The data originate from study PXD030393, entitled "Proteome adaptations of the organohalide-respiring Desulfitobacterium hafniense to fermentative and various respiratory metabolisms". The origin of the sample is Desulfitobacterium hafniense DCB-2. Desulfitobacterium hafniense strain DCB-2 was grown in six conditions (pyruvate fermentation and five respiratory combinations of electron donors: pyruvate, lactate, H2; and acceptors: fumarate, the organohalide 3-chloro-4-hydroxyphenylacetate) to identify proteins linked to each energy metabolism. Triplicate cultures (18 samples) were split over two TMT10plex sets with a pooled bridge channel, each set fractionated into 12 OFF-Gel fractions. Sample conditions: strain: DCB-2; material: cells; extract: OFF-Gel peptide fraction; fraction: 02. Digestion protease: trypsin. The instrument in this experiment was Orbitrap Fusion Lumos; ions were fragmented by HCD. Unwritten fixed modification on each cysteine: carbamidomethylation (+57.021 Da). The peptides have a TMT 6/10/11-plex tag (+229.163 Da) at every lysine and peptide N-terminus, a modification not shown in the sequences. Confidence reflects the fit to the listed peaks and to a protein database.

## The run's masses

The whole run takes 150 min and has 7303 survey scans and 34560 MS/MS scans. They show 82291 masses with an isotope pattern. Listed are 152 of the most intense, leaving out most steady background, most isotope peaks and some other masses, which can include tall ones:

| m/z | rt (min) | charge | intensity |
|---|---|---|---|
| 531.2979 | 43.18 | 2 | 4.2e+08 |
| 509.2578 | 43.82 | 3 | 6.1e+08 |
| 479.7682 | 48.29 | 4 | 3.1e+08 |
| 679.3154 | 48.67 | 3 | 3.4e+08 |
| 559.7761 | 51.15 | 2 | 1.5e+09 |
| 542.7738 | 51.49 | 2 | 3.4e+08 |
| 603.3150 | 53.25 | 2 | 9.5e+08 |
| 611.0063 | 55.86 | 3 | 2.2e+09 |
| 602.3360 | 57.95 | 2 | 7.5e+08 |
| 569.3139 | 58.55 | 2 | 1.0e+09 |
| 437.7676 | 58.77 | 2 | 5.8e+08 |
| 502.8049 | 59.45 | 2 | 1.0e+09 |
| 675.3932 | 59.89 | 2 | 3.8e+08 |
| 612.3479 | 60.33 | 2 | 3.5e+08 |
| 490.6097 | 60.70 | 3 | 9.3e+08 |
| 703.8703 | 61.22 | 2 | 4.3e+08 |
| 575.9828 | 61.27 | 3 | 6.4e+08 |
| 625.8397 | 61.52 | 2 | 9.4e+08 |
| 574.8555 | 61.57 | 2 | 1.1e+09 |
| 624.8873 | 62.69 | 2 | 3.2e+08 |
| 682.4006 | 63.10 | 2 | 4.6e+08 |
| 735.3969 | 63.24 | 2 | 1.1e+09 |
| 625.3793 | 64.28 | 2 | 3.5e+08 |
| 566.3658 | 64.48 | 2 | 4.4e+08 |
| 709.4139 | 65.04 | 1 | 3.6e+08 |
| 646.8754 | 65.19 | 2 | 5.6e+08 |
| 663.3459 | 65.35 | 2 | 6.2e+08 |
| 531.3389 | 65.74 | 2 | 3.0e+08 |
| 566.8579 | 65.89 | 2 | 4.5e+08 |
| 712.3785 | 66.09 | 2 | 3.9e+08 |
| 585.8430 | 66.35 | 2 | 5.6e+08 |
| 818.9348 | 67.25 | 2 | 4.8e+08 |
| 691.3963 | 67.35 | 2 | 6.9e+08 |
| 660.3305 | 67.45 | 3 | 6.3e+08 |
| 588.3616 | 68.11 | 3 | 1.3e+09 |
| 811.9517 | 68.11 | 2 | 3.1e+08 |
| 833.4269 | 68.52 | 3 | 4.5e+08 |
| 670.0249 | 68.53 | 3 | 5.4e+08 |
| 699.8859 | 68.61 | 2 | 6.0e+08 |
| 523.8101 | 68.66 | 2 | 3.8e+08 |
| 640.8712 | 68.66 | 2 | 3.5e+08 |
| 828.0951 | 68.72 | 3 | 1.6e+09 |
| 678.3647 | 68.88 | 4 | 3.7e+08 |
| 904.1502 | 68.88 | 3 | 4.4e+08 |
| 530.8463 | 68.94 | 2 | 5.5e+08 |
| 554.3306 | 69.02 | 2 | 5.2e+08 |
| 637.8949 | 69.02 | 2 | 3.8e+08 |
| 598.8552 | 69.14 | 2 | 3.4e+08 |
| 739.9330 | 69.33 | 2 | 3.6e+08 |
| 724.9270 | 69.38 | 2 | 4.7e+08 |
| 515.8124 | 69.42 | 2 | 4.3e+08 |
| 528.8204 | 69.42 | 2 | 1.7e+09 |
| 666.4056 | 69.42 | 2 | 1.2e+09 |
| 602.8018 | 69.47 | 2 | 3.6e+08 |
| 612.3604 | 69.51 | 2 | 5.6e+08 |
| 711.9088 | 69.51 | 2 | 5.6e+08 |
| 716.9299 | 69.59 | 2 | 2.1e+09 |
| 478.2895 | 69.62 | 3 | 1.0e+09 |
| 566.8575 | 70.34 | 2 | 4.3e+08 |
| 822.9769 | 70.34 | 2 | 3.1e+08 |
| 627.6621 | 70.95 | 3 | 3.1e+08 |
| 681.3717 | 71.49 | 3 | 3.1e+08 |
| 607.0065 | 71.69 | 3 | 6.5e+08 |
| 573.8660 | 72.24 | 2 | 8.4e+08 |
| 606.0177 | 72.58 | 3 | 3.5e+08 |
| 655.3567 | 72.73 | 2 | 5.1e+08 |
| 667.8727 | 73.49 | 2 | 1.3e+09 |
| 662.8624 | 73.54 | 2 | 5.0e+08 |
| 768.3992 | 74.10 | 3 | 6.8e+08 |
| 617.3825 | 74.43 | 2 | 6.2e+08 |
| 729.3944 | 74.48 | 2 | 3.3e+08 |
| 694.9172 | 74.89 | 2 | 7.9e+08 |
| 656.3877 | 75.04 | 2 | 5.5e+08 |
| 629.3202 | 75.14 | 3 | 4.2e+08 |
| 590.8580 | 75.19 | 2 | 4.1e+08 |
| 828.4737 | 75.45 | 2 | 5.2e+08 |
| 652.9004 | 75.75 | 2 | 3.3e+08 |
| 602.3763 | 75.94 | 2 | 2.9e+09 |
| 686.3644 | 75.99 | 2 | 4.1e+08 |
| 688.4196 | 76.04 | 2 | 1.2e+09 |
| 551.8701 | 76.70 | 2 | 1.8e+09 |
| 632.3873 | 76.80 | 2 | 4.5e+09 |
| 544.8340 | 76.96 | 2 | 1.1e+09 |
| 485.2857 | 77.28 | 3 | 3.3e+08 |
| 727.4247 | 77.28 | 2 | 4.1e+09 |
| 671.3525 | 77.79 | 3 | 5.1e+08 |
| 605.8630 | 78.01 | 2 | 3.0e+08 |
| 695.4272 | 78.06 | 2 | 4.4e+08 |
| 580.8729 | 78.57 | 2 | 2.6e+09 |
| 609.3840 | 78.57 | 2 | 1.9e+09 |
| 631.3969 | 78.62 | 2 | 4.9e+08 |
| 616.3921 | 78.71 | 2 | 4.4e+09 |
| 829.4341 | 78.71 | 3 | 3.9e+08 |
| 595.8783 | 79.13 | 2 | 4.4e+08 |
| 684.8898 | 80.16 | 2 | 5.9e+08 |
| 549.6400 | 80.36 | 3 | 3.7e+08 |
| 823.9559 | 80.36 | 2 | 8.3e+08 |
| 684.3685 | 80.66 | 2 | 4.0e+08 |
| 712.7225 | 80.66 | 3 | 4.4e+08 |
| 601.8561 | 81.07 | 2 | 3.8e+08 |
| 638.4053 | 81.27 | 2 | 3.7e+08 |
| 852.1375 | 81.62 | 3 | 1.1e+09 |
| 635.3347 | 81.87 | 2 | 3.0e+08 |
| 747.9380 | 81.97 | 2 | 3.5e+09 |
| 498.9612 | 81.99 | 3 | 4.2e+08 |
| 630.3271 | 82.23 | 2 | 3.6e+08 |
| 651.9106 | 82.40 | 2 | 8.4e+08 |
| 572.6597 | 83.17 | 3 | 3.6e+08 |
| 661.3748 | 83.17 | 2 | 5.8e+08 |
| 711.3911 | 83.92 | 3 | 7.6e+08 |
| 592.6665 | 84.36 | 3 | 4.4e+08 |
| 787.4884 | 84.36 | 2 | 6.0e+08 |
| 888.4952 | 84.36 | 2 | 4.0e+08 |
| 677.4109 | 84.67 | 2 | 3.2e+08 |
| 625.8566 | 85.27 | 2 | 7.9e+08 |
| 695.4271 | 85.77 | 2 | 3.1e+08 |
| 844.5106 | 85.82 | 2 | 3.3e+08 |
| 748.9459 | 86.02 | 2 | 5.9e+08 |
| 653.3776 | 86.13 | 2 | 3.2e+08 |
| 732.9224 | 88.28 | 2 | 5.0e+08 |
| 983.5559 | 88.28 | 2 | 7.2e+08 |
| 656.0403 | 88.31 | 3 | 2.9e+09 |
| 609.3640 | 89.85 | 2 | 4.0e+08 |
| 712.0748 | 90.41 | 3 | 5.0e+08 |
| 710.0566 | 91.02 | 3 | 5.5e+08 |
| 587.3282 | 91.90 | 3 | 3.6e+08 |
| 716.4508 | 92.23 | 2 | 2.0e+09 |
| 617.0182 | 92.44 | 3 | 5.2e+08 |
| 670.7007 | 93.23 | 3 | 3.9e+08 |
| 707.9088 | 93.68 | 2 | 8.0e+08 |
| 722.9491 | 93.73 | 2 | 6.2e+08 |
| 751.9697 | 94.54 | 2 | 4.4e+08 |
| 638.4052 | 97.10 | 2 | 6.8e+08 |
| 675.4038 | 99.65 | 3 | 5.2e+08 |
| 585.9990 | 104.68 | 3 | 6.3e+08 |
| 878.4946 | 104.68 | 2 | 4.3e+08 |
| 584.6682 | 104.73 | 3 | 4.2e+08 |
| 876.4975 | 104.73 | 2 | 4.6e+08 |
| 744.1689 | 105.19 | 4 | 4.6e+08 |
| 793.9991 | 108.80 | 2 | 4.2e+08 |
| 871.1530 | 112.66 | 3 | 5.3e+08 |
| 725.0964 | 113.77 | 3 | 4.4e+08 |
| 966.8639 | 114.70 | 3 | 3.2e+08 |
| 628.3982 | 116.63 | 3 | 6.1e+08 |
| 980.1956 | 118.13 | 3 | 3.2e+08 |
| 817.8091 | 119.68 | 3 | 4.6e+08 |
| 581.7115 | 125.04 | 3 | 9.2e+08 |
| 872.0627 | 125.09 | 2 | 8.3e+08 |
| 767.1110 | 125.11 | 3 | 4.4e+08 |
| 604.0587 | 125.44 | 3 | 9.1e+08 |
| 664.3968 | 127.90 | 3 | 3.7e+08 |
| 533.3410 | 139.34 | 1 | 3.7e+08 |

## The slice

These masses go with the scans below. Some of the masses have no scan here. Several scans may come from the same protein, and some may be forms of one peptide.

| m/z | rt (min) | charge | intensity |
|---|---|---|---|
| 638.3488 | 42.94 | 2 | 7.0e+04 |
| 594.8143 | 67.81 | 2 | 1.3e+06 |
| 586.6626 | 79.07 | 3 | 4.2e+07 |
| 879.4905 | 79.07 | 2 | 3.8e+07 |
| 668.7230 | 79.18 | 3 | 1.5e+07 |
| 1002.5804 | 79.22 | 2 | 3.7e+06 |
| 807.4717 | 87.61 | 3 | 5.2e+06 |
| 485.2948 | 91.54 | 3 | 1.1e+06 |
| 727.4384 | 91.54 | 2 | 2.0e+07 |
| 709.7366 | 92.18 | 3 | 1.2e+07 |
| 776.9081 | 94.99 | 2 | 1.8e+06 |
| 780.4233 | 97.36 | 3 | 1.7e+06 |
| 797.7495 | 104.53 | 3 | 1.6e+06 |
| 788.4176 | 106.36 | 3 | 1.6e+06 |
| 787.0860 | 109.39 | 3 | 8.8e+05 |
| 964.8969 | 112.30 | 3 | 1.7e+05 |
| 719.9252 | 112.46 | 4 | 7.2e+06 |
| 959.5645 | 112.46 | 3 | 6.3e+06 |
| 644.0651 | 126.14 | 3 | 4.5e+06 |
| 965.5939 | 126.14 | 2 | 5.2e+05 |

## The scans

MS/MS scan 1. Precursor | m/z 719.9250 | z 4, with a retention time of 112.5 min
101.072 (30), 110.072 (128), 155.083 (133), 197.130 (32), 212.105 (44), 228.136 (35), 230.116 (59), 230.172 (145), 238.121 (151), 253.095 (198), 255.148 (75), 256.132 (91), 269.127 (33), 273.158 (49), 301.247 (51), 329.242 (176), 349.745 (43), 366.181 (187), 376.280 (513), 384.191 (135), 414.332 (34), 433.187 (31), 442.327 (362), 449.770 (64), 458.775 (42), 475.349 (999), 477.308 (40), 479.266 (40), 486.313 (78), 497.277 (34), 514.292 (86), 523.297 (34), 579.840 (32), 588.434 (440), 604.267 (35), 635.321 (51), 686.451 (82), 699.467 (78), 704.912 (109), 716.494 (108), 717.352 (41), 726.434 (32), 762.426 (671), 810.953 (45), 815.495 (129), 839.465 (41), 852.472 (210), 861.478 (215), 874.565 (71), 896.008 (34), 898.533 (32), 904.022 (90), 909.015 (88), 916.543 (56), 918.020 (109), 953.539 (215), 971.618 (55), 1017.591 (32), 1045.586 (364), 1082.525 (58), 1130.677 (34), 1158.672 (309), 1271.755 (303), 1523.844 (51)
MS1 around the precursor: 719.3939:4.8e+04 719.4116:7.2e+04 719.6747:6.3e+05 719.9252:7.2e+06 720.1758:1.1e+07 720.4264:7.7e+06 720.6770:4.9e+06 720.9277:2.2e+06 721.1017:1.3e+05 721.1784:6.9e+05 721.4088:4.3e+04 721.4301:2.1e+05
Peptide candidates:
1. VIPFETEIIHDPTLAPGTQIVK	99%
Protein: VanW family protein (Dhaf_4437, B8FVP0)
Annotated peaks: Q immonium = 101.072, H immonium = 110.072, int(PG) = 155.083, int(TQ-H2O) = 212.105, int(TQ) = 230.116, whole tag = 230.172, int(PGT-H2O) = 238.121, int(HD) = 253.095, int(PGT) = 256.132, a1 = 301.247, b1 = 329.242, int(IHD) = 366.181, y1 = 376.280, int(PGTQ) = 384.191, a2 = 414.332, b2 = 442.327, y2 = 475.349, y7-H2O²⁺ = 477.308, int(IIHD) = 479.266, y7²⁺ = 486.313, int(PGTQI) = 497.277, y3 = 588.434, int(PFETE) = 604.267, b4 = 686.451, y4-NH3 = 699.467, b10²⁺ = 704.912, y4 = 716.494, int(PFETEI) = 717.352, b11²⁺ = 762.426, b12²⁺ = 810.953, b5 = 815.495, b13-H2O²⁺ = 852.472, b13²⁺ = 861.478, y6 = 874.565, b6-H2O = 898.533, b14-H2O²⁺ = 909.015, b6 = 916.543, b14²⁺ = 918.020, b15²⁺ = 953.539, y7 = 971.618, a7 = 1017.591, b7 = 1045.586, a8 = 1130.677, b8 = 1158.672, b9 = 1271.755, b11 = 1523.844

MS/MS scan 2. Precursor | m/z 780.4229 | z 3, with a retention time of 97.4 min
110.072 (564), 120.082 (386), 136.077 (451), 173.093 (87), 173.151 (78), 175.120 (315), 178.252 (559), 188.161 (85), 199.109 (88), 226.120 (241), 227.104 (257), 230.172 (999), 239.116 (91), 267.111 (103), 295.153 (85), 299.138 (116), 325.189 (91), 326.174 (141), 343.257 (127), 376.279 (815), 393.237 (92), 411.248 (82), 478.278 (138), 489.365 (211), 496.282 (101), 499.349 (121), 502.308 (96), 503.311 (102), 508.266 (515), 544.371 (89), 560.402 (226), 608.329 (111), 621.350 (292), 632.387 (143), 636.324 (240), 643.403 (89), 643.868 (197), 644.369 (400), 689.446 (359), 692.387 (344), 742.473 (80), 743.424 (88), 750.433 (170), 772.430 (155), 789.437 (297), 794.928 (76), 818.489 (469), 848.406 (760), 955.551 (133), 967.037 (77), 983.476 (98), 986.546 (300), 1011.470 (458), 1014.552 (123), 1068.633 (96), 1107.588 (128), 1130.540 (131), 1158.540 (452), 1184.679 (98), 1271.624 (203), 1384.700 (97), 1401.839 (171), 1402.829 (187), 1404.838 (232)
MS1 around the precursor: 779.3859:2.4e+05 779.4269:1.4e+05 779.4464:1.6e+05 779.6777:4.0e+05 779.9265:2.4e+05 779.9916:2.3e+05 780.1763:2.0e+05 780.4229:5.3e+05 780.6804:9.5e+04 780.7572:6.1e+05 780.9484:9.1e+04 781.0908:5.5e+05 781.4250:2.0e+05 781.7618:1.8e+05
Peptide candidates:
1. YNEPDYFLLHEEALK	99%
Protein: Prevent-host-death family protein (Dhaf_1929, B8FR54)
Annotated peaks: H immonium = 110.072, F immonium = 120.082, Y immonium = 136.077, int(EP-CO) = 199.109, int(EP) = 227.104, whole tag = 230.172, int(HE-CO) = 239.116, int(HE) = 267.111, y1 = 376.279, b1 = 393.237, y6²⁺ = 478.278, y2 = 489.365, y3 = 560.402, a3 = 608.329, b3 = 636.324, y4 = 689.446, y5 = 818.489, b5 = 848.406, y6 = 955.551, a6 = 983.476, b6 = 1011.470, y7 = 1068.633, a7 = 1130.540, b7 = 1158.540, b8 = 1271.624, b9 = 1384.700

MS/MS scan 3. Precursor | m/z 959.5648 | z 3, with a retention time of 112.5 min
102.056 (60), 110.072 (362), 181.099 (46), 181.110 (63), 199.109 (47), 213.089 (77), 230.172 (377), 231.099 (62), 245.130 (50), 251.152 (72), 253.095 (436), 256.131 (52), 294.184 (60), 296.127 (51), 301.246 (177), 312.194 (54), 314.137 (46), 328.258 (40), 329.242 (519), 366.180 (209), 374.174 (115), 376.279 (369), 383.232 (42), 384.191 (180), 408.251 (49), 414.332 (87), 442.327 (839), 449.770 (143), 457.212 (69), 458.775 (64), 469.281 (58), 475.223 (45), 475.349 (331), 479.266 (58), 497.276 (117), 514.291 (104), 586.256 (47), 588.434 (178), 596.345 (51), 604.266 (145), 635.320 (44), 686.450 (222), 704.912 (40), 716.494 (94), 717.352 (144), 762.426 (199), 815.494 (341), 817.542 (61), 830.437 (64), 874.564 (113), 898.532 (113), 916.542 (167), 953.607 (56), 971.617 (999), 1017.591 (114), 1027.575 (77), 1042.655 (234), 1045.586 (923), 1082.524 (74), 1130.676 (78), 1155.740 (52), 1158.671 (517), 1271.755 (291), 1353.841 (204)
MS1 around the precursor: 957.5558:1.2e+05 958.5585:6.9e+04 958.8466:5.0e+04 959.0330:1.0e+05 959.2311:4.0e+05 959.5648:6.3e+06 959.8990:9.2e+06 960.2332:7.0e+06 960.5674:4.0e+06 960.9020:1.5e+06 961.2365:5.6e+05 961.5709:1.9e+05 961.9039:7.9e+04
Same neutral mass as scan 1, in a different charge state and at about the same time. The peaks in common include scan 1's b10²⁺, b11²⁺, y1, y2, y3, y4, y6 and y7.
Peptide candidates:
1. VIPFETEIIHDPTLAPGTQIVK	99%
Protein: VanW family protein (Dhaf_4437, B8FVP0)
Annotated peaks: E immonium = 102.056, H immonium = 110.072, int(PT-H2O) = 181.099, int(PT) = 199.109, int(DP) = 213.089, whole tag = 230.172, int(ET) = 231.099, int(PF) = 245.130, int(IH) = 251.152, int(HD) = 253.095, int(PGT) = 256.131, int(PTL-H2O) = 294.184, int(DPT-H2O) = 296.127, a1 = 301.246, int(PTL) = 312.194, int(DPT) = 314.137, b1 = 329.242, int(IHD) = 366.180, int(PFE) = 374.174, y1 = 376.279, int(PTLA) = 383.232, int(PGTQ) = 384.191, a2 = 414.332, b2 = 442.327, int(PFET) = 475.223, y2 = 475.349, int(IIHD) = 479.266, int(PGTQI) = 497.276, y3 = 588.434, int(PGTQIV) = 596.345, int(PFETE) = 604.266, b4 = 686.450, b10²⁺ = 704.912, y4 = 716.494, int(PFETEI) = 717.352, b11²⁺ = 762.426, b5 = 815.494, y5 = 817.542, y6 = 874.564, b6-H2O = 898.532, b6 = 916.542, y7-H2O = 953.607, y7 = 971.617, a7 = 1017.591, b7-H2O = 1027.575, y8 = 1042.655, b7 = 1045.586, a8 = 1130.676, y9 = 1155.740, b8 = 1158.671, b9 = 1271.755, y11 = 1353.841

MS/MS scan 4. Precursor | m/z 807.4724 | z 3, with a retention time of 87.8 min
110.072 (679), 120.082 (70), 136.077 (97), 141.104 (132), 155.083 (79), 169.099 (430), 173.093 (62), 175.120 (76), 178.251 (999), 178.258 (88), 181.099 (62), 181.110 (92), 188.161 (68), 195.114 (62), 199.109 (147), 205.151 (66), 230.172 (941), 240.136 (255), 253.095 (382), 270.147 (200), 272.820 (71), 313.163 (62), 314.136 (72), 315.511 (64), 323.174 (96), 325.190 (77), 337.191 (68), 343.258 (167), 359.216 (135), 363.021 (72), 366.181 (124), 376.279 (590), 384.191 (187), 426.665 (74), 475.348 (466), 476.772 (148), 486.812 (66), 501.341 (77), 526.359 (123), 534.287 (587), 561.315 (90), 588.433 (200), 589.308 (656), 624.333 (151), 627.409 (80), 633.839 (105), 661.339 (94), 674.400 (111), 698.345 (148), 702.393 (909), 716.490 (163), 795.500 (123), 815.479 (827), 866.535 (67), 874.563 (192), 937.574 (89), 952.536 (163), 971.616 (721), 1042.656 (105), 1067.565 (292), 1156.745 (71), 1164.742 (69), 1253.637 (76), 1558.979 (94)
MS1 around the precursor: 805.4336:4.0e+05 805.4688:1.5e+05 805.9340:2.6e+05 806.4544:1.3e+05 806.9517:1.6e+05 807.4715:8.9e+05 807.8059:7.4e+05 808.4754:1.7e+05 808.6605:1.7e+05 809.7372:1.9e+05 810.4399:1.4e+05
Compared with scan 1, the neutral mass is about 456.28 Da lighter. Recurring here: that scan's y1, y2, y3, y4, y6 and y7. Shifted by that mass, divided by the ion's charge: scan 1's b5 to 359.216 (b1 here), b7 to 589.308 (b3 here), b8 to 702.393 (b4 here), b9 to 815.479 (b5 here), b10²⁺ to 476.772 (b6²⁺ here).
Peptide candidates:
1. ETEIIHDPTLAPGTQIVK	99%
Protein: VanW family protein (Dhaf_4437, B8FVP0)
Annotated peaks: H immonium = 110.072, int(AP-CO) = 141.104, int(PG) = 155.083, int(AP) = 169.099, int(PT-H2O) = 181.099, int(PT) = 199.109, whole tag = 230.172, int(HD) = 253.095, int(DPT) = 314.136, b1 = 359.216, int(IHD) = 366.181, y1 = 376.279, int(PGTQ) = 384.191, y2 = 475.348, b6²⁺ = 476.772, b7²⁺ = 534.287, a3 = 561.315, y3 = 588.433, b3 = 589.308, b9-H2O²⁺ = 624.333, a4 = 674.400, b4 = 702.393, y4 = 716.490, b5 = 815.479, y6 = 874.563, b6 = 952.536, y7 = 971.616, y8 = 1042.656, b7 = 1067.565

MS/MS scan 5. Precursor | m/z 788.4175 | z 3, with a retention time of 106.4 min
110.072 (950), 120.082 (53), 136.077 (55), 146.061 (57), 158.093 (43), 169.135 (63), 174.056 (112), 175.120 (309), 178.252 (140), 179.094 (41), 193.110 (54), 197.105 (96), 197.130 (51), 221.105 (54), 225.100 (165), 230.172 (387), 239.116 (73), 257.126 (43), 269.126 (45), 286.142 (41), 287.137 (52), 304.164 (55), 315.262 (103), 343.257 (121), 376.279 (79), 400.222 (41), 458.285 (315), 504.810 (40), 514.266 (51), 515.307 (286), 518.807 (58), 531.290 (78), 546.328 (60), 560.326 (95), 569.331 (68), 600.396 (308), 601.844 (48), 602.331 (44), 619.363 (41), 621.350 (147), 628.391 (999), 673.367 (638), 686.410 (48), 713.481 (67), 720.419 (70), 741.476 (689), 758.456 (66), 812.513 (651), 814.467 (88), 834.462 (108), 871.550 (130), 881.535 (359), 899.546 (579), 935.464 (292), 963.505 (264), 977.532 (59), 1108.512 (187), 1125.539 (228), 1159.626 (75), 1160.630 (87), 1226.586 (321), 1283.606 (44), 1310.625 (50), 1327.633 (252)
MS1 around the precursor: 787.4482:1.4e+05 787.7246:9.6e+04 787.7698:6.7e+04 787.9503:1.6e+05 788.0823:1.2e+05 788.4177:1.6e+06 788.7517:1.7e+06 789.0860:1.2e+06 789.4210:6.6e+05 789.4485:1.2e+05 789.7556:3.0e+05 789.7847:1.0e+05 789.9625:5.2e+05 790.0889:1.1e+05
Peptide candidates:
1. IDGLIASHTTW[Trp->Kynurenin]FDAANLER	90%
Protein: VanW family protein (Dhaf_4437, B8FVP0)
Annotated peaks: H immonium = 110.072, F immonium = 120.082, y1-NH3 = 158.093, y1 = 175.120, int(SH-CO) = 197.105, int(HT-H2O) = 221.105, int(SH) = 225.100, whole tag = 230.172, int(HT) = 239.116, int(AAN) = 257.126, int(DGL) = 286.142, y2-NH3 = 287.137, y2 = 304.164, a1 = 315.262, b1 = 343.257, y3-NH3 = 400.222, b2 = 458.285, y4-NH3 = 514.266, b3 = 515.307, b8²⁺ = 518.807, y4 = 531.290, b9-H2O²⁺ = 560.326, b9²⁺ = 569.331, a4 = 600.396, y5 = 602.331, b4 = 628.391, y6 = 673.367, a5 = 713.481, b5 = 741.476, b6 = 812.513, a7 = 871.550, b7-H2O = 881.535, b7 = 899.546, y8 = 935.464, y9-NH3 = 1108.512, y9 = 1125.539, y10 = 1226.586, y11 = 1327.633

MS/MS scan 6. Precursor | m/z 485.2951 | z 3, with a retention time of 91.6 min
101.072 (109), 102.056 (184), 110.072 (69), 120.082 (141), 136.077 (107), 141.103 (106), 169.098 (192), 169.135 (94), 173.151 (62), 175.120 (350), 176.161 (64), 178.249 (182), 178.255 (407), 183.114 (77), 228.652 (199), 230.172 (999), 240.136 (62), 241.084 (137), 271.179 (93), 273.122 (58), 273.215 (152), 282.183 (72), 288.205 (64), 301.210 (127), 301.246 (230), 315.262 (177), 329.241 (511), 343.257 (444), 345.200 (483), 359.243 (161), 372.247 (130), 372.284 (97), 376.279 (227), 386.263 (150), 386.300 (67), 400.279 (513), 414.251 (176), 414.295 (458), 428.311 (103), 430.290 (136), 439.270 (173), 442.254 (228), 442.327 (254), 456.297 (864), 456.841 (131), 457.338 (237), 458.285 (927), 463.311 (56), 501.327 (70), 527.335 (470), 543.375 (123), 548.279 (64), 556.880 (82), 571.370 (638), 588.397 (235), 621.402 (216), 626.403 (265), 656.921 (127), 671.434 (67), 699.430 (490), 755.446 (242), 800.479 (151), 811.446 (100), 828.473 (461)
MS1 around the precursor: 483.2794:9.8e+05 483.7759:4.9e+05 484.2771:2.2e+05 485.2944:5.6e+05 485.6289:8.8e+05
Peptide candidates:
1. VELQEVAPALR	99%
Protein: VanW family protein (Dhaf_4437, B8FVP0)
Annotated peaks: Q immonium = 101.072, E immonium = 102.056, int(AP-CO) = 141.103, int(AP) = 169.098, y1 = 175.120, y4²⁺ = 228.652, whole tag = 230.172, int(APA) = 240.136, y2-NH3 = 271.179, int(PAL) = 282.183, y2 = 288.205, a1 = 301.246, b1 = 329.241, y3 = 359.243, a2 = 430.290, y4-NH3 = 439.270, y8²⁺ = 442.254, y4 = 456.297, b2 = 458.285, y5 = 527.335, a3 = 543.375, b3 = 571.370, y6 = 626.403, a4 = 671.434, b4 = 699.430, y7 = 755.446, a5 = 800.479, b5-NH3 = 811.446, b5 = 828.473

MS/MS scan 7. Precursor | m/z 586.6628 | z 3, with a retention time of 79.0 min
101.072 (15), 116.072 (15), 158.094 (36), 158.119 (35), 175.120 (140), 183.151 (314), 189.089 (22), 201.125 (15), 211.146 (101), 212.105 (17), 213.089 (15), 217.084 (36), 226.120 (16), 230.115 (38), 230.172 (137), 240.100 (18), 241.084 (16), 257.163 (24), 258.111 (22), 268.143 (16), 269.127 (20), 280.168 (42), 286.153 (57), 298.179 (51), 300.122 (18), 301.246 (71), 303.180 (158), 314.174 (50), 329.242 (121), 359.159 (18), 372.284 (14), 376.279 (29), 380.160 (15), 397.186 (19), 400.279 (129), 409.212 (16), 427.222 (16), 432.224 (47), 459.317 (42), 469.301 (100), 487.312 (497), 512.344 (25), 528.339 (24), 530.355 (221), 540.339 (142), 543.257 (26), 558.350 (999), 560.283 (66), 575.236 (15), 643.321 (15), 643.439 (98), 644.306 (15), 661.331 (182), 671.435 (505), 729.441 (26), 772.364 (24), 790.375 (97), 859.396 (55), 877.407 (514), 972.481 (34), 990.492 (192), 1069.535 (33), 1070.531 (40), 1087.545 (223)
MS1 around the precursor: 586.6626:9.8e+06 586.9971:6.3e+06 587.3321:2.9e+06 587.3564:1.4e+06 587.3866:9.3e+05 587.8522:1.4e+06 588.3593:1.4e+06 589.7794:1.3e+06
Peptide candidates:
1. VASAIPLSETQEQR	99%
Protein: ATP synthase subunit delta (atpH, B8FZ37)
Annotated peaks: Q immonium = 101.072, y1-NH3 = 158.094, y1 = 175.120, int(IP-CO) = 183.151, int(SE-CO) = 189.089, int(LS) = 201.125, int(IP) = 211.146, int(TQ-H2O) = 212.105, int(SE) = 217.084, int(TQ) = 230.115, whole tag = 230.172, int(QE-H2O) = 240.100, int(QE) = 258.111, int(PLS-H2O) = 280.168, y2-NH3 = 286.153, int(PLS) = 298.179, a1 = 301.246, y2 = 303.180, b1 = 329.242, int(ETQ) = 359.159, a2 = 372.284, b2 = 400.279, int(PLSE) = 427.222, y3 = 432.224, a3 = 459.317, b3-H2O = 469.301, b3 = 487.312, a4 = 530.355, b4-H2O = 540.339, y4-NH3 = 543.257, b4 = 558.350, y4 = 560.283, y5-H2O = 643.321, a5 = 643.439, y5-NH3 = 644.306, y5 = 661.331, b5 = 671.435, y6-H2O = 772.364, y6 = 790.375, y7-H2O = 859.396, y7 = 877.407, y8-H2O = 972.481, y8 = 990.492, y9-H2O = 1069.535, y9-H2O 13C = 1070.531, y9 = 1087.545

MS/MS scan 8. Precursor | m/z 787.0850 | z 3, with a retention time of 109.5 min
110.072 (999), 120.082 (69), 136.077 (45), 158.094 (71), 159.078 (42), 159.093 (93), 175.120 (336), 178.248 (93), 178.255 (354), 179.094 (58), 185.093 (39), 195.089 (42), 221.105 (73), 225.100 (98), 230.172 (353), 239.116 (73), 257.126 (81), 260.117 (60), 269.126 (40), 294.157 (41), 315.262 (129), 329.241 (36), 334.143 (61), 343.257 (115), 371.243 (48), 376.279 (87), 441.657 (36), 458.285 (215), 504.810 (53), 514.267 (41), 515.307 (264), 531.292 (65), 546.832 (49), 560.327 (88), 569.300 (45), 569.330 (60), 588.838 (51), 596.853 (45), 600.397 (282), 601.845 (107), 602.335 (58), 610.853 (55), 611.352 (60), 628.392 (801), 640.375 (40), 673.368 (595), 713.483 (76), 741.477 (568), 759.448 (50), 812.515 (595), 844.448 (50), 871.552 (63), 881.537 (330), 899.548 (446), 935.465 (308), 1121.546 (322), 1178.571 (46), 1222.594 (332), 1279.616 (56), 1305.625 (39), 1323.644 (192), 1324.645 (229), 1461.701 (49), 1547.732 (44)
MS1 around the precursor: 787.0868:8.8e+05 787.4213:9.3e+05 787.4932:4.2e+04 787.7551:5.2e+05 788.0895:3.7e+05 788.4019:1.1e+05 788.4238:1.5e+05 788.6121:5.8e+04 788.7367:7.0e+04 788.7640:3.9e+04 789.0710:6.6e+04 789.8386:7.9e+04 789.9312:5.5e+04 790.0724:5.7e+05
Relative to scan 5, this peptide measures about 4.00 Da lighter. The peaks in common include that scan's b6, b7, b9²⁺, y1, y4, y5, y6 and y8. Moved by the same mass: that scan's y9 to 1121.546, y10 to 1222.594, y11 to 1323.644.
Peptide candidates:
1. IDGLIASHTTWFDAANLER	99%
Protein: VanW family protein (Dhaf_4437, B8FVP0)
Annotated peaks: H immonium = 110.072, F immonium = 120.082, y1-NH3 = 158.094, int(AS) = 159.078, W immonium = 159.093, y1 = 175.120, int(HT-H2O) = 221.105, int(SH) = 225.100, whole tag = 230.172, int(HT) = 239.116, int(AAN) = 257.126, a1 = 315.262, int(FDA) = 334.143, b1 = 343.257, b2 = 458.285, y4-NH3 = 514.267, b3 = 515.307, y4 = 531.292, b9-H2O²⁺ = 560.327, b9²⁺ = 569.330, a4 = 600.397, y5 = 602.335, b10-H2O²⁺ = 610.853, b10-H2O²⁺ 13C = 611.352, b4 = 628.392, y6 = 673.368, a5 = 713.483, b5 = 741.477, b6 = 812.515, a7 = 871.552, b7-H2O = 881.537, b7 = 899.548, y8 = 935.465, y9 = 1121.546, y10 = 1222.594, y11-H2O = 1305.625, y11 = 1323.644, y11 13C = 1324.645, y13 = 1547.732

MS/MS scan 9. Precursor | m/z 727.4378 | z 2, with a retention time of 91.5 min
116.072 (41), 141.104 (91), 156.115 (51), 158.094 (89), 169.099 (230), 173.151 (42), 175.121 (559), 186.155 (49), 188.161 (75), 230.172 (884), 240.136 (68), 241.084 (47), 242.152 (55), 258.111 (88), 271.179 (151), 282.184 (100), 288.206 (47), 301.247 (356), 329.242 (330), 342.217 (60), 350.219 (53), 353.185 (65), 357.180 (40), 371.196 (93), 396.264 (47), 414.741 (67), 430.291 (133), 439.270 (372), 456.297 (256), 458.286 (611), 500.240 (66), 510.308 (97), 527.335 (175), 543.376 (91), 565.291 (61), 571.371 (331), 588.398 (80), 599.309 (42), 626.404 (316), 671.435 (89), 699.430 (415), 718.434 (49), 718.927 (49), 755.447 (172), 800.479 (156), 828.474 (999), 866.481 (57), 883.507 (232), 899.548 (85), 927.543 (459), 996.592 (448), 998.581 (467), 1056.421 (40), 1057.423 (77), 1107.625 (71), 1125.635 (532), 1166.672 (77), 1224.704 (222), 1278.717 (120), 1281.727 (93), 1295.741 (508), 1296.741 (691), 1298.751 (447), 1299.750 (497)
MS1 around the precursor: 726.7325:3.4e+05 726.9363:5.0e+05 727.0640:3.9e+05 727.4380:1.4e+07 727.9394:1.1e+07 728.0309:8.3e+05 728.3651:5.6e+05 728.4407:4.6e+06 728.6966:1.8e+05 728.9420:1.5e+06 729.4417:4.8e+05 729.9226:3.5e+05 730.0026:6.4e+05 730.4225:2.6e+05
The same neutral mass as scan 6, at another charge and at about the same time. The peaks in common include scan 6's b4, b5, y1, y2, y4, y5, y6 and y7.
Peptide candidates:
1. VELQEVAPALR	99%
Protein: VanW family protein (Dhaf_4437, B8FVP0)
Annotated peaks: int(AP-CO) = 141.104, y1-NH3 = 158.094, int(AP) = 169.099, y1 = 175.121, whole tag = 230.172, int(APA) = 240.136, int(LQ) = 242.152, int(QE) = 258.111, y2-NH3 = 271.179, int(PAL) = 282.184, y2 = 288.206, a1 = 301.247, b1 = 329.242, y3-NH3 = 342.217, int(ELQ-H2O) = 353.185, int(QEV) = 357.180, int(ELQ) = 371.196, a2 = 430.291, y4-NH3 = 439.270, y4 = 456.297, b2 = 458.286, int(ELQE) = 500.240, y5-NH3 = 510.308, y5 = 527.335, a3 = 543.376, b3 = 571.371, y6 = 626.404, a4 = 671.435, b4 = 699.430, precursor-H2O²⁺ = 718.434, precursor-NH3²⁺ = 718.927, y7 = 755.447, a5 = 800.479, b5 = 828.474, y8-NH3 = 866.481, y8 = 883.507, a6 = 899.548, b6 = 927.543, y9 = 996.592, b7 = 998.581, y10-H2O = 1107.625, y10 = 1125.635, b9 = 1166.672

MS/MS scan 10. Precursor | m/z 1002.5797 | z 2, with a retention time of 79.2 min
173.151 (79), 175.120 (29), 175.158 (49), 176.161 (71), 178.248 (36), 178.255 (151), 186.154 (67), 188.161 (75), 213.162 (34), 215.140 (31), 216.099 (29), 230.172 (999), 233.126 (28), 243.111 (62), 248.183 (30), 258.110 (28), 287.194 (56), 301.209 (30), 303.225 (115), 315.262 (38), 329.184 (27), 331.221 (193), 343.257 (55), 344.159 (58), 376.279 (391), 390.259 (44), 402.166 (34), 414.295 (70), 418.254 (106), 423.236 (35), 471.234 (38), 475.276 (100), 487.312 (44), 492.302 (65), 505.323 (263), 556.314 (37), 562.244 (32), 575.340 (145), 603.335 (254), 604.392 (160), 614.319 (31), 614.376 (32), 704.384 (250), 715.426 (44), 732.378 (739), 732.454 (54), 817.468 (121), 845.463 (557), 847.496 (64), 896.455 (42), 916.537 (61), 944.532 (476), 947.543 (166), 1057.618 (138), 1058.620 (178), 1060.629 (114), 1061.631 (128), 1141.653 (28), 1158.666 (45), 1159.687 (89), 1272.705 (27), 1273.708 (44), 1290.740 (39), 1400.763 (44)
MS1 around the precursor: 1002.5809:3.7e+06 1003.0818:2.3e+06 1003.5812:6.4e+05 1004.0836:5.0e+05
Peptide candidates:
1. TSGQEIVITNQVEK	99%
Protein: VanW family protein (Dhaf_4437, B8FVP0)
Annotated peaks: int(IV) = 213.162, int(IT) = 215.140, int(TN) = 216.099, whole tag = 230.172, int(NQ) = 243.111, int(QE) = 258.110, a1 = 303.225, int(ITN) = 329.184, b1 = 331.221, int(TNQ) = 344.159, y1 = 376.279, a2 = 390.259, int(SGQE) = 402.166, b2 = 418.254, b3 = 475.276, y2-H2O = 487.312, y2 = 505.323, a4 = 575.340, b4 = 603.335, y3 = 604.392, a5 = 704.384, y4-NH3 = 715.426, b5 = 732.378, y4 = 732.454, a6 = 817.468, b6 = 845.463, a7 = 916.537, b7 = 944.532, y6 = 947.543, b8 = 1057.618, b8 13C = 1058.620, y7 = 1060.629, y7 13C = 1061.631, b9 = 1158.666, y8 = 1159.687, b10 = 1272.705, b11 = 1400.763

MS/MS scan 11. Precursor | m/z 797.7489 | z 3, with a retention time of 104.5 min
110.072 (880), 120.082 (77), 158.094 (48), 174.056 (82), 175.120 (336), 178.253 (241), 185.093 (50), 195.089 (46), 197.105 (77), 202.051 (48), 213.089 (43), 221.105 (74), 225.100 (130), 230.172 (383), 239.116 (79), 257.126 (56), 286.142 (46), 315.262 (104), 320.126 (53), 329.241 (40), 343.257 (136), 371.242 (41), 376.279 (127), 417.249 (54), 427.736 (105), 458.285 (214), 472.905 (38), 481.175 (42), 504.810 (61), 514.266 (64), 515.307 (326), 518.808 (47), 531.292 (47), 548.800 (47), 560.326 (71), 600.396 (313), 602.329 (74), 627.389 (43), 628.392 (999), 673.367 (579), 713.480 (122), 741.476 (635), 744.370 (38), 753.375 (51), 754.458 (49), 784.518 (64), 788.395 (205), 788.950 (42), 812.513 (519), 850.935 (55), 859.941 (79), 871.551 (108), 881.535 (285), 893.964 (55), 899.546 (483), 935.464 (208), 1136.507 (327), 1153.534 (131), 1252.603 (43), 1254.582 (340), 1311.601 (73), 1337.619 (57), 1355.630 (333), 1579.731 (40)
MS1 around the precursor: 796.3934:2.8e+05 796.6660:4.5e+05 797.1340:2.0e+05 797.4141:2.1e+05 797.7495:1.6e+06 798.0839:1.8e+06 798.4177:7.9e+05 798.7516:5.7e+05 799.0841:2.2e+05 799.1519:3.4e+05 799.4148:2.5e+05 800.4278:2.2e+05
Against scan 8, this peptide measures about 31.99 Da heavier. The peaks in common include that scan's b5, b6, b7, y1, y4, y5, y6 and y8. Moved by the same mass: scan 8's y9 to 1153.534, y10 to 1254.582, y11 to 1355.630, y13 to 1579.731.
Peptide candidates:
1. IDGLIASHTTW[Dioxidation]FDAANLER	90%
Protein: VanW family protein (Dhaf_4437, B8FVP0)
Annotated peaks: H immonium = 110.072, F immonium = 120.082, y1-NH3 = 158.094, y1 = 175.120, int(SH-CO) = 197.105, int(HT-H2O) = 221.105, int(SH) = 225.100, whole tag = 230.172, int(HT) = 239.116, int(AAN) = 257.126, int(DGL) = 286.142, a1 = 315.262, int(TW[Dioxidation]) = 320.126, b1 = 343.257, y3 = 417.249, b2 = 458.285, int(W[Dioxidation]FD) = 481.175, y4-NH3 = 514.266, b3 = 515.307, b8²⁺ = 518.808, y4 = 531.292, b9-H2O²⁺ = 560.326, a4 = 600.396, y5 = 602.329, b4 = 628.392, y6 = 673.367, a5 = 713.480, b5 = 741.476, a6 = 784.518, y7 = 788.395, b6 = 812.513, b13-H2O²⁺ = 850.935, b13²⁺ = 859.941, a7 = 871.551, b7-H2O = 881.535, b7 = 899.546, y8 = 935.464, y9-NH3 = 1136.507, y9 = 1153.534, y10 = 1254.582, y11-H2O = 1337.619, y11 = 1355.630, y13 = 1579.731

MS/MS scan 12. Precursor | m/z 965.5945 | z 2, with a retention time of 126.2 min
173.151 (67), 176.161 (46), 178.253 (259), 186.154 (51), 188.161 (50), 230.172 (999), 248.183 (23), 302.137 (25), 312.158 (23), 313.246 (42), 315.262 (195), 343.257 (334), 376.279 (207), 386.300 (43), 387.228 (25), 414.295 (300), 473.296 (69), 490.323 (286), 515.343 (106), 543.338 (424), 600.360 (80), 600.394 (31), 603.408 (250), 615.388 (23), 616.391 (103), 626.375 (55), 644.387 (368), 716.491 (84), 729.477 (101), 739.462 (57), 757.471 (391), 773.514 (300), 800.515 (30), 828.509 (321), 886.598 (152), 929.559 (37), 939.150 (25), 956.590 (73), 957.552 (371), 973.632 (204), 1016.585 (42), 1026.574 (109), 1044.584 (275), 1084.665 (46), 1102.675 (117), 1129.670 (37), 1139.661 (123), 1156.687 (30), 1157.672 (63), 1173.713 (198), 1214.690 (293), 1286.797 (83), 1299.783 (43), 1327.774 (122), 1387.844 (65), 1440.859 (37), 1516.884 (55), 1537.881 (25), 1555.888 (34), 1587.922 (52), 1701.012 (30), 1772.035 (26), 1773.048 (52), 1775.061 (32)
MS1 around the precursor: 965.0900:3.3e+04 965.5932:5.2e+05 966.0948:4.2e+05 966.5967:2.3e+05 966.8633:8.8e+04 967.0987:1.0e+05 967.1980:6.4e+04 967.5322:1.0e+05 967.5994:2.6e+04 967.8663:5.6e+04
Peptide candidates:
1. LAETLAESLGLLNK	99%
Protein: VanW family protein (Dhaf_4437, B8FVP0)
Annotated peaks: whole tag = 230.172, int(AET) = 302.137, a1 = 315.262, b1 = 343.257, y1 = 376.279, a2 = 386.300, b2 = 414.295, y2-NH3 = 473.296, y2 = 490.323, a3 = 515.343, b3 = 543.338, y3 = 603.408, a4 = 616.391, b4-H2O = 626.375, b4 = 644.387, y4 = 716.491, a5 = 729.477, b5-H2O = 739.462, b5 = 757.471, y5 = 773.514, a6 = 800.515, b6 = 828.509, y6 = 886.598, a7 = 929.559, precursor-H2O²⁺ = 956.590, b7 = 957.552, y7 = 973.632, a8 = 1016.585, b8-H2O = 1026.574, b8 = 1044.584, y8-H2O = 1084.665, y8 = 1102.675, a9 = 1129.670, b9-H2O = 1139.661, y9-NH3 = 1156.687, b9 = 1157.672, y9 = 1173.713, b10 = 1214.690, y10 = 1286.797, a11 = 1299.783, b11 = 1327.774, y11 = 1387.844, b12 = 1440.859, y12 = 1516.884, b13-NH3 = 1537.881, y13 = 1587.922

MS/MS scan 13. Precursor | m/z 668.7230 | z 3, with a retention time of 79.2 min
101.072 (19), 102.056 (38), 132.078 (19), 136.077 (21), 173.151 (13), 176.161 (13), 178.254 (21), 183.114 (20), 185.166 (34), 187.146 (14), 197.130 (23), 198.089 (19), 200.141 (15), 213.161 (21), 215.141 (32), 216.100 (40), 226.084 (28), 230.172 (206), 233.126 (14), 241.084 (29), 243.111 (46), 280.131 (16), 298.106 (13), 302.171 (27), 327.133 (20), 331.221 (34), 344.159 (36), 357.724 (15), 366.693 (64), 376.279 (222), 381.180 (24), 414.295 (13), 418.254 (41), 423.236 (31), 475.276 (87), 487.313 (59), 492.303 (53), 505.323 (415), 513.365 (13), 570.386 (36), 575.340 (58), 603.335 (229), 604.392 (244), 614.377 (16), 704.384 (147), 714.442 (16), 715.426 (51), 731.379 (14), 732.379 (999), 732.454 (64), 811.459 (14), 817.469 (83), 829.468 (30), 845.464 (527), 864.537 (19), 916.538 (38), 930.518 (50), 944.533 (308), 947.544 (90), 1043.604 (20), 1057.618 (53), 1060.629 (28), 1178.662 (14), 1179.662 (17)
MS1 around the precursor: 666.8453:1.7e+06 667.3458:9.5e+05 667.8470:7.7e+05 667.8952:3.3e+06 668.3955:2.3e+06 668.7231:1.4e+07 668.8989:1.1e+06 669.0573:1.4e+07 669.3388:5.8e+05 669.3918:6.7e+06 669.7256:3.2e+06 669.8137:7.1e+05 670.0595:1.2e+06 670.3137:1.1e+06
Same neutral mass as scan 10, in a different charge state and at about the same time. The peaks in common include scan 10's b7, b8, y1, y2, y3, y4, y6 and y7.
Peptide candidates:
1. TSGQEIVITNQVEK	99%
Protein: VanW family protein (Dhaf_4437, B8FVP0)
Annotated peaks: Q immonium = 101.072, E immonium = 102.056, int(IV-CO) = 185.166, int(IT-CO) = 187.146, int(IT-H2O) = 197.130, int(TN-H2O) = 198.089, int(IV) = 213.161, int(IT) = 215.141, int(TN) = 216.100, whole tag = 230.172, int(NQ) = 243.111, b1 = 331.221, int(TNQ) = 344.159, y4-H2O²⁺ = 357.724, y1 = 376.279, b2 = 418.254, b3 = 475.276, y2-H2O = 487.313, y2 = 505.323, a4 = 575.340, b4 = 603.335, y3 = 604.392, a5 = 704.384, y4-H2O = 714.442, y4-NH3 = 715.426, b5 = 732.379, y4 = 732.454, a6 = 817.469, y5-NH3 = 829.468, b6 = 845.464, a7 = 916.538, y6-NH3 = 930.518, b7 = 944.533, y6 = 947.544, y7-NH3 = 1043.604, b8 = 1057.618, y7 = 1060.629

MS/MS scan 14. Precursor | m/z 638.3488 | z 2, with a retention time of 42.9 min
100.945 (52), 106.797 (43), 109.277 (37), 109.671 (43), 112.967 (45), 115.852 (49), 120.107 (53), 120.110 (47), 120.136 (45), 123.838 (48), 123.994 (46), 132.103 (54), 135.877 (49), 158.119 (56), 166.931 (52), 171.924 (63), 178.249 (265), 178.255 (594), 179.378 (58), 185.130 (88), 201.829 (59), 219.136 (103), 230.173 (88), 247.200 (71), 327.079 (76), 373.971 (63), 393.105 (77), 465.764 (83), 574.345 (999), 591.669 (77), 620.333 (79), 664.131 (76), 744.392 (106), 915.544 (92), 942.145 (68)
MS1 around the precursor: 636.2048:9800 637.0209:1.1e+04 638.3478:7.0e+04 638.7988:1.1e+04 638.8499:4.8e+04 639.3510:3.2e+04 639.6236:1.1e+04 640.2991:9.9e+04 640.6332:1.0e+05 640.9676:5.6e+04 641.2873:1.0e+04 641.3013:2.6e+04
Peptide candidates: no confident match

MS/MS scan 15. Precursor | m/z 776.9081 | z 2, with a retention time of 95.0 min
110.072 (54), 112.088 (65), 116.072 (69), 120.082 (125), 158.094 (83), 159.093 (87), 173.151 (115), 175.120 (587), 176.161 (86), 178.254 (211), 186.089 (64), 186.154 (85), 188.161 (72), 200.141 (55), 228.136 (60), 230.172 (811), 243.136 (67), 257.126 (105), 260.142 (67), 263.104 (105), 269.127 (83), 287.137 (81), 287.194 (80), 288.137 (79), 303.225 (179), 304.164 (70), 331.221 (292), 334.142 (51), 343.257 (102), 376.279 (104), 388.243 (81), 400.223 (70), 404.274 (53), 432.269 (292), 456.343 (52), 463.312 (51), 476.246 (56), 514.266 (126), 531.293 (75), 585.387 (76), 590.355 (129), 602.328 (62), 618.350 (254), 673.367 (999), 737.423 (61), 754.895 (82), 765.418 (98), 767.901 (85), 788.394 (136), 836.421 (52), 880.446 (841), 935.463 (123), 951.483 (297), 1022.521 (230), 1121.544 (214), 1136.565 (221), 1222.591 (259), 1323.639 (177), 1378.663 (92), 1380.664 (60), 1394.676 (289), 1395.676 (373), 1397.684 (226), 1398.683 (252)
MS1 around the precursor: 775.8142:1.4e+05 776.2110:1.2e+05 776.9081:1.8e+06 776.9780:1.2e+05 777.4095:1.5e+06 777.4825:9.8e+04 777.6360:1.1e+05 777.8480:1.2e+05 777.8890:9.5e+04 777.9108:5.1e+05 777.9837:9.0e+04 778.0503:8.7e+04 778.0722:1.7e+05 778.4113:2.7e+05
Compared with scan 8, this peptide measures about 806.43 Da lighter. Shared peaks include scan 8's y1, y4, y5, y6, y8, y9 and y10.
Peptide candidates:
1. TTWFDAANLER	99%
Protein: VanW family protein (Dhaf_4437, B8FVP0)
Annotated peaks: R-NH3 immonium = 112.088, F immonium = 120.082, y1-NH3 = 158.094, W immonium = 159.093, y1 = 175.120, int(AN) = 186.089, int(NL-CO) = 200.141, int(NL) = 228.136, whole tag = 230.172, int(LE) = 243.136, int(AAN) = 257.126, int(TW-CO) = 260.142, int(FD) = 263.104, y2-NH3 = 287.137, int(TW) = 288.137, a1 = 303.225, y2 = 304.164, b1 = 331.221, int(FDA) = 334.142, y3-NH3 = 400.223, a2 = 404.274, b2 = 432.269, y4-NH3 = 514.266, y4 = 531.293, a3 = 590.355, y5 = 602.328, b3 = 618.350, y6 = 673.367, a4 = 737.423, b4 = 765.418, precursor-H2O²⁺ = 767.901, y7 = 788.394, b5 = 880.446, y8 = 935.463, b6 = 951.483, b7 = 1022.521, y9 = 1121.544, b8 = 1136.565, y10 = 1222.591

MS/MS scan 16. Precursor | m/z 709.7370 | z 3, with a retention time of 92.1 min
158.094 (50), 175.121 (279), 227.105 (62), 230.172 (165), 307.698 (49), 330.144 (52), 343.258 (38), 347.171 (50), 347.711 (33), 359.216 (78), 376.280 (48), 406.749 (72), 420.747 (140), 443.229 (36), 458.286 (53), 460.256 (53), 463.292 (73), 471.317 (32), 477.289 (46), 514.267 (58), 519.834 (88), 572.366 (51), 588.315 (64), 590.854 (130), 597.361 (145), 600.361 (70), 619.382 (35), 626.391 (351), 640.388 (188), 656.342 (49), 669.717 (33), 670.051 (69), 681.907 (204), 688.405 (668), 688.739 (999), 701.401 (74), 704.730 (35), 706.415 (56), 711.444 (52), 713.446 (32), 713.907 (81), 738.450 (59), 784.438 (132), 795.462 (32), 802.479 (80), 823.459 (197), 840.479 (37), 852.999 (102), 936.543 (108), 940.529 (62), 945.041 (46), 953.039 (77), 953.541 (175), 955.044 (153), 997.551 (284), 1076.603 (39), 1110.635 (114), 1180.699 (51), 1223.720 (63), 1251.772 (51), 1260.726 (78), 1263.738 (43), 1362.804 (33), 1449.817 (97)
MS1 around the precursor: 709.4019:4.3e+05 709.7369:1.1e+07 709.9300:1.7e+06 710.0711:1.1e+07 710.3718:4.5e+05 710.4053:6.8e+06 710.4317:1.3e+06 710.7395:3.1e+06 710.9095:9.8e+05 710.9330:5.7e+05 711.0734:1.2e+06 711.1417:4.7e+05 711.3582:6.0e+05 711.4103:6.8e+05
Peptide candidates:
1. EVRPELIGGVM[Oxidation]IQIGDR	99%
Protein: ATP synthase subunit delta (atpH, B8FZ37)
Annotated peaks: y1-NH3 = 158.094, y1 = 175.121, whole tag = 230.172, b3²⁺ = 307.698, y3-NH3 = 330.144, y3 = 347.171, b4-NH3²⁺ = 347.711, b1 = 359.216, b5²⁺ = 420.747, y4-NH3 = 443.229, b2 = 458.286, y4 = 460.256, b6²⁺ = 477.289, y5 = 588.315, b9²⁺ = 590.854, b3-NH3 = 597.361, b10²⁺ = 640.388, precursor-CH4SO³⁺ = 688.405, precursor-CH4SO³⁺ 13C = 688.739, y6 = 701.401, b4 = 711.444, b11²⁺ = 713.907, y7-CH4SO = 784.438, b5-NH3 = 823.459, b5 = 840.479, b6-NH3 = 936.543, y9-CH4SO = 940.529, y10-CH4SO = 997.551, y11-CH4SO = 1110.635, b9 = 1180.699, y12-CH4SO = 1223.720, b11-CH4SO = 1362.804, y14-CH4SO = 1449.817

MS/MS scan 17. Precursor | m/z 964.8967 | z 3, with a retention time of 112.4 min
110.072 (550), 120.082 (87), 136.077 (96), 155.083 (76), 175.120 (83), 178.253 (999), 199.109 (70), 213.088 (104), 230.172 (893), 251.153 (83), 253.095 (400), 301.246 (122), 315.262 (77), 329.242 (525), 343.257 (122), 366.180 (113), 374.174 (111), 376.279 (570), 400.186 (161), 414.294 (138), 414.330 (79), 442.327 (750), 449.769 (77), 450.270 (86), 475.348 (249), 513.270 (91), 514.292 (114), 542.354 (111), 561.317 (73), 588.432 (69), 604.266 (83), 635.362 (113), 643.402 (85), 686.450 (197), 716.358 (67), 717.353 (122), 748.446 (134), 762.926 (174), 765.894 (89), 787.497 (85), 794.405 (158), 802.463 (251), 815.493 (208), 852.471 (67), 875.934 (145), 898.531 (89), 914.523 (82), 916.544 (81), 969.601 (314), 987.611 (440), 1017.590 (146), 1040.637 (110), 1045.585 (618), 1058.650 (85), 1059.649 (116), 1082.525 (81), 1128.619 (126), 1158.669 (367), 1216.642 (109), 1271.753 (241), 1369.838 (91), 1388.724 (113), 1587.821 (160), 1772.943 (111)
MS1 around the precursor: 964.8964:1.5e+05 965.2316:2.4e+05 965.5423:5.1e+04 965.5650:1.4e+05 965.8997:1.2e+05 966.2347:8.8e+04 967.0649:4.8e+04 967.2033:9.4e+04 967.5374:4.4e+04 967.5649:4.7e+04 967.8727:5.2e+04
Relative to scan 3, the neutral mass is about 16.00 Da heavier. Recurring here: that scan's b5, b6, b7, b8, b9, y1, y2 and y3. Moved by the same mass: scan 3's y7 to 987.611, y8 to 1058.650, y11 to 1369.838.
Peptide candidates:
1. VIPFETEIIHDPTLAP[Oxidation]GTQIVK	70%
Protein: VanW family protein (Dhaf_4437, B8FVP0), if the peptide is right
Annotated peaks: H immonium = 110.072, F immonium = 120.082, int(PT) = 199.109, int(DP) = 213.088, whole tag = 230.172, int(IH) = 251.153, int(HD) = 253.095, a1 = 301.246, b1 = 329.242, int(IHD) = 366.180, int(PFE) = 374.174, y1 = 376.279, int(P[Oxidation]GTQ) = 400.186, a2 = 414.330, b2 = 442.327, y2 = 475.348, int(P[Oxidation]GTQI) = 513.270, y3 = 588.432, int(PFETE) = 604.266, b4 = 686.450, int(PFETEI) = 717.353, a5 = 787.497, y13-H2O²⁺ = 802.463, b5 = 815.493, b13-H2O²⁺ = 852.471, b6-H2O = 898.531, b6 = 916.544, y7-H2O = 969.601, y7 = 987.611, a7 = 1017.590, y8-H2O = 1040.637, b7 = 1045.585, y8 = 1058.650, b8 = 1158.669, b9 = 1271.753, y11 = 1369.838

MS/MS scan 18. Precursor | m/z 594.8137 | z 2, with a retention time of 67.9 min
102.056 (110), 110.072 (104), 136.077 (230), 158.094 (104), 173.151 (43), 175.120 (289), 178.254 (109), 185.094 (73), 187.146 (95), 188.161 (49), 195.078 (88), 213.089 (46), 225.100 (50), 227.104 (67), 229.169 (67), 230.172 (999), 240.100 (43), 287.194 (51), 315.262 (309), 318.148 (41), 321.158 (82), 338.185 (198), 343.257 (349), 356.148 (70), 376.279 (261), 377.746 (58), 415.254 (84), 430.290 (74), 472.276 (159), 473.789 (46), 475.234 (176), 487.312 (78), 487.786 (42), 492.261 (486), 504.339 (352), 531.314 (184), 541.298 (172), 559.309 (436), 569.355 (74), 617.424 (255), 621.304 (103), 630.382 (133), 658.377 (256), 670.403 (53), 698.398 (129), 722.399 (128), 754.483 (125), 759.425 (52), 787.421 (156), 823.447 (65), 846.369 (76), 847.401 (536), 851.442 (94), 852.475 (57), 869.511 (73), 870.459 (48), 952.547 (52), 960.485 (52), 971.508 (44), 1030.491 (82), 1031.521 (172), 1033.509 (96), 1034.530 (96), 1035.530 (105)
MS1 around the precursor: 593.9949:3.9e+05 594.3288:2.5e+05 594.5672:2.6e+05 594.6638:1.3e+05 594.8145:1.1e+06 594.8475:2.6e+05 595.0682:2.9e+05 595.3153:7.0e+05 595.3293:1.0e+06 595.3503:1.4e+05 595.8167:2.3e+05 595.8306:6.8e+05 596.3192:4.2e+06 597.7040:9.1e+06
Peptide candidates:
1. ISYEEYR	95%
Protein: Prevent-host-death family protein (Dhaf_1929, B8FR54)
Annotated peaks: E immonium = 102.056, Y immonium = 136.077, y1-NH3 = 158.094, y1 = 175.120, whole tag = 230.172, a1 = 315.262, y2-NH3 = 321.158, y2 = 338.185, b1 = 343.257, b2 = 430.290, b4 = 722.399, a5 = 823.447, y6 = 846.369, b5 = 851.442

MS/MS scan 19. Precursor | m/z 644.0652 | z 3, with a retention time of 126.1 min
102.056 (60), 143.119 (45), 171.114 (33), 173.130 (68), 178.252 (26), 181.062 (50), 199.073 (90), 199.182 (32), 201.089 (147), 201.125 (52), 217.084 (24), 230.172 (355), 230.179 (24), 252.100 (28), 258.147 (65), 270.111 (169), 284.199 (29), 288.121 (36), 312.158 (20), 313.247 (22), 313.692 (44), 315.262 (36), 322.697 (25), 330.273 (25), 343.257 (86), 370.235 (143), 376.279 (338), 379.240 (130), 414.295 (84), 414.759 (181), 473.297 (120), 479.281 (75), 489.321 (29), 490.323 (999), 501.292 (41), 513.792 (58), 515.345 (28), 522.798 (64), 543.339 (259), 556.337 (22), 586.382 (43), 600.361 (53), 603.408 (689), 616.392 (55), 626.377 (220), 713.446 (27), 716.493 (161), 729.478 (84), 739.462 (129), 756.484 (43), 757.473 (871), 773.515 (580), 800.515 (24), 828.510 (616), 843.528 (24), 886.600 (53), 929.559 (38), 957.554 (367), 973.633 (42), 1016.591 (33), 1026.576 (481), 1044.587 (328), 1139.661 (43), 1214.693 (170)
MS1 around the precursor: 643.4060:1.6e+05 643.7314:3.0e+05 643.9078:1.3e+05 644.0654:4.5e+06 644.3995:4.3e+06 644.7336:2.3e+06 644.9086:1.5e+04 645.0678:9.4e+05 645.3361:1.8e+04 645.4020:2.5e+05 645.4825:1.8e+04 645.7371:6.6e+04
Same neutral mass as scan 12, at another charge and at about the same time. Recurring here: scan 12's b10, y1, y2, y3, y4, y5, y6 and y7.
Peptide candidates:
1. LAETLAESLGLLNK	99%
Protein: VanW family protein (Dhaf_4437, B8FVP0)
Annotated peaks: E immonium = 102.056, int(LG-CO) = 143.119, int(LG) = 171.114, int(SL-CO) = 173.130, int(ES-H2O) = 199.073, int(AE) = 201.089, int(SL) = 201.125, int(ES) = 217.084, whole tag = 230.172, int(SLG) = 258.147, int(AES-H2O) = 270.111, int(LGL) = 284.199, int(AES) = 288.121, a1 = 315.262, b1 = 343.257, y1 = 376.279, b2 = 414.295, y2-NH3 = 473.297, y2 = 490.323, a3 = 515.345, b3 = 543.339, y3-NH3 = 586.382, y3 = 603.408, b4-H2O = 626.377, y4 = 716.493, a5 = 729.478, b5-H2O = 739.462, y5-NH3 = 756.484, b5 = 757.473, y5 = 773.515, a6 = 800.515, b6 = 828.510, y6 = 886.600, a7 = 929.559, b7 = 957.554, y7 = 973.633, a8 = 1016.591, b8-H2O = 1026.576, b8 = 1044.587, b9-H2O = 1139.661, b10 = 1214.693

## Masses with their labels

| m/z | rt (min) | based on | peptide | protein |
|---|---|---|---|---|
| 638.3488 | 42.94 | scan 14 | unassigned | - |
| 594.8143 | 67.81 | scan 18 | ISYEEYR | Prevent-host-death family protein (B8FR54) |
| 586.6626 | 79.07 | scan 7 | VASAIPLSETQEQR | atpH |
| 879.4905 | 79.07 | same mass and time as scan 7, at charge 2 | VASAIPLSETQEQR | atpH |
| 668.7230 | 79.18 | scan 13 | TSGQEIVITNQVEK | VanW family protein (B8FVP0) |
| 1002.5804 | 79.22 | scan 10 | TSGQEIVITNQVEK | VanW family protein (B8FVP0) |
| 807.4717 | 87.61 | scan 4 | ETEIIHDPTLAPGTQIVK | VanW family protein (B8FVP0) |
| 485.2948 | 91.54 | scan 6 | VELQEVAPALR | VanW family protein (B8FVP0) |
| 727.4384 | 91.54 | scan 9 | VELQEVAPALR | VanW family protein (B8FVP0) |
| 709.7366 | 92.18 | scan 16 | EVRPELIGGVM[Oxidation]IQIGDR | atpH |
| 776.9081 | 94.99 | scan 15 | TTWFDAANLER | VanW family protein (B8FVP0) |
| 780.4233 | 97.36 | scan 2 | YNEPDYFLLHEEALK | Prevent-host-death family protein (B8FR54) |
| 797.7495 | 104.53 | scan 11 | IDGLIASHTTW[Dioxidation]FDAANLER | VanW family protein (B8FVP0) |
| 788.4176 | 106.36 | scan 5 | IDGLIASHTTW[Trp->Kynurenin]FDAANLER | VanW family protein (B8FVP0) |
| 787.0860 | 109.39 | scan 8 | IDGLIASHTTWFDAANLER | VanW family protein (B8FVP0) |
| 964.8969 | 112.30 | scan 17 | VIPFETEIIHDPTLAP[Oxidation]GTQIVK (uncertain) | VanW family protein (B8FVP0), if the peptide is right |
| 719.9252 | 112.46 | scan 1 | VIPFETEIIHDPTLAPGTQIVK | VanW family protein (B8FVP0) |
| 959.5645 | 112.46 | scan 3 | VIPFETEIIHDPTLAPGTQIVK | VanW family protein (B8FVP0) |
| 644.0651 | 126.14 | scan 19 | LAETLAESLGLLNK | VanW family protein (B8FVP0) |
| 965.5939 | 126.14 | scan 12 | LAETLAESLGLLNK | VanW family protein (B8FVP0) |

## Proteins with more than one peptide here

- Scans 1, 3, 4, 5, 6, 8, 9, 10, 11, 12, 13, 15 and 19: 7 peptides of VanW family protein (Dhaf_4437, B8FVP0). These scans cover residues 135-148, 197-207, 216-234 and 366-401 of its 503 residues. Scan 17 may belong here too.
- Scans 2 and 18: 2 peptides of Prevent-host-death family protein (Dhaf_1929, B8FR54). These scans cover residues 39-53 and 60-66 of its 251 residues.
- Scans 7 and 16: 2 peptides of ATP synthase subunit delta (atpH, B8FZ37). These scans cover residues 111-124 and 142-158 of its 178 residues.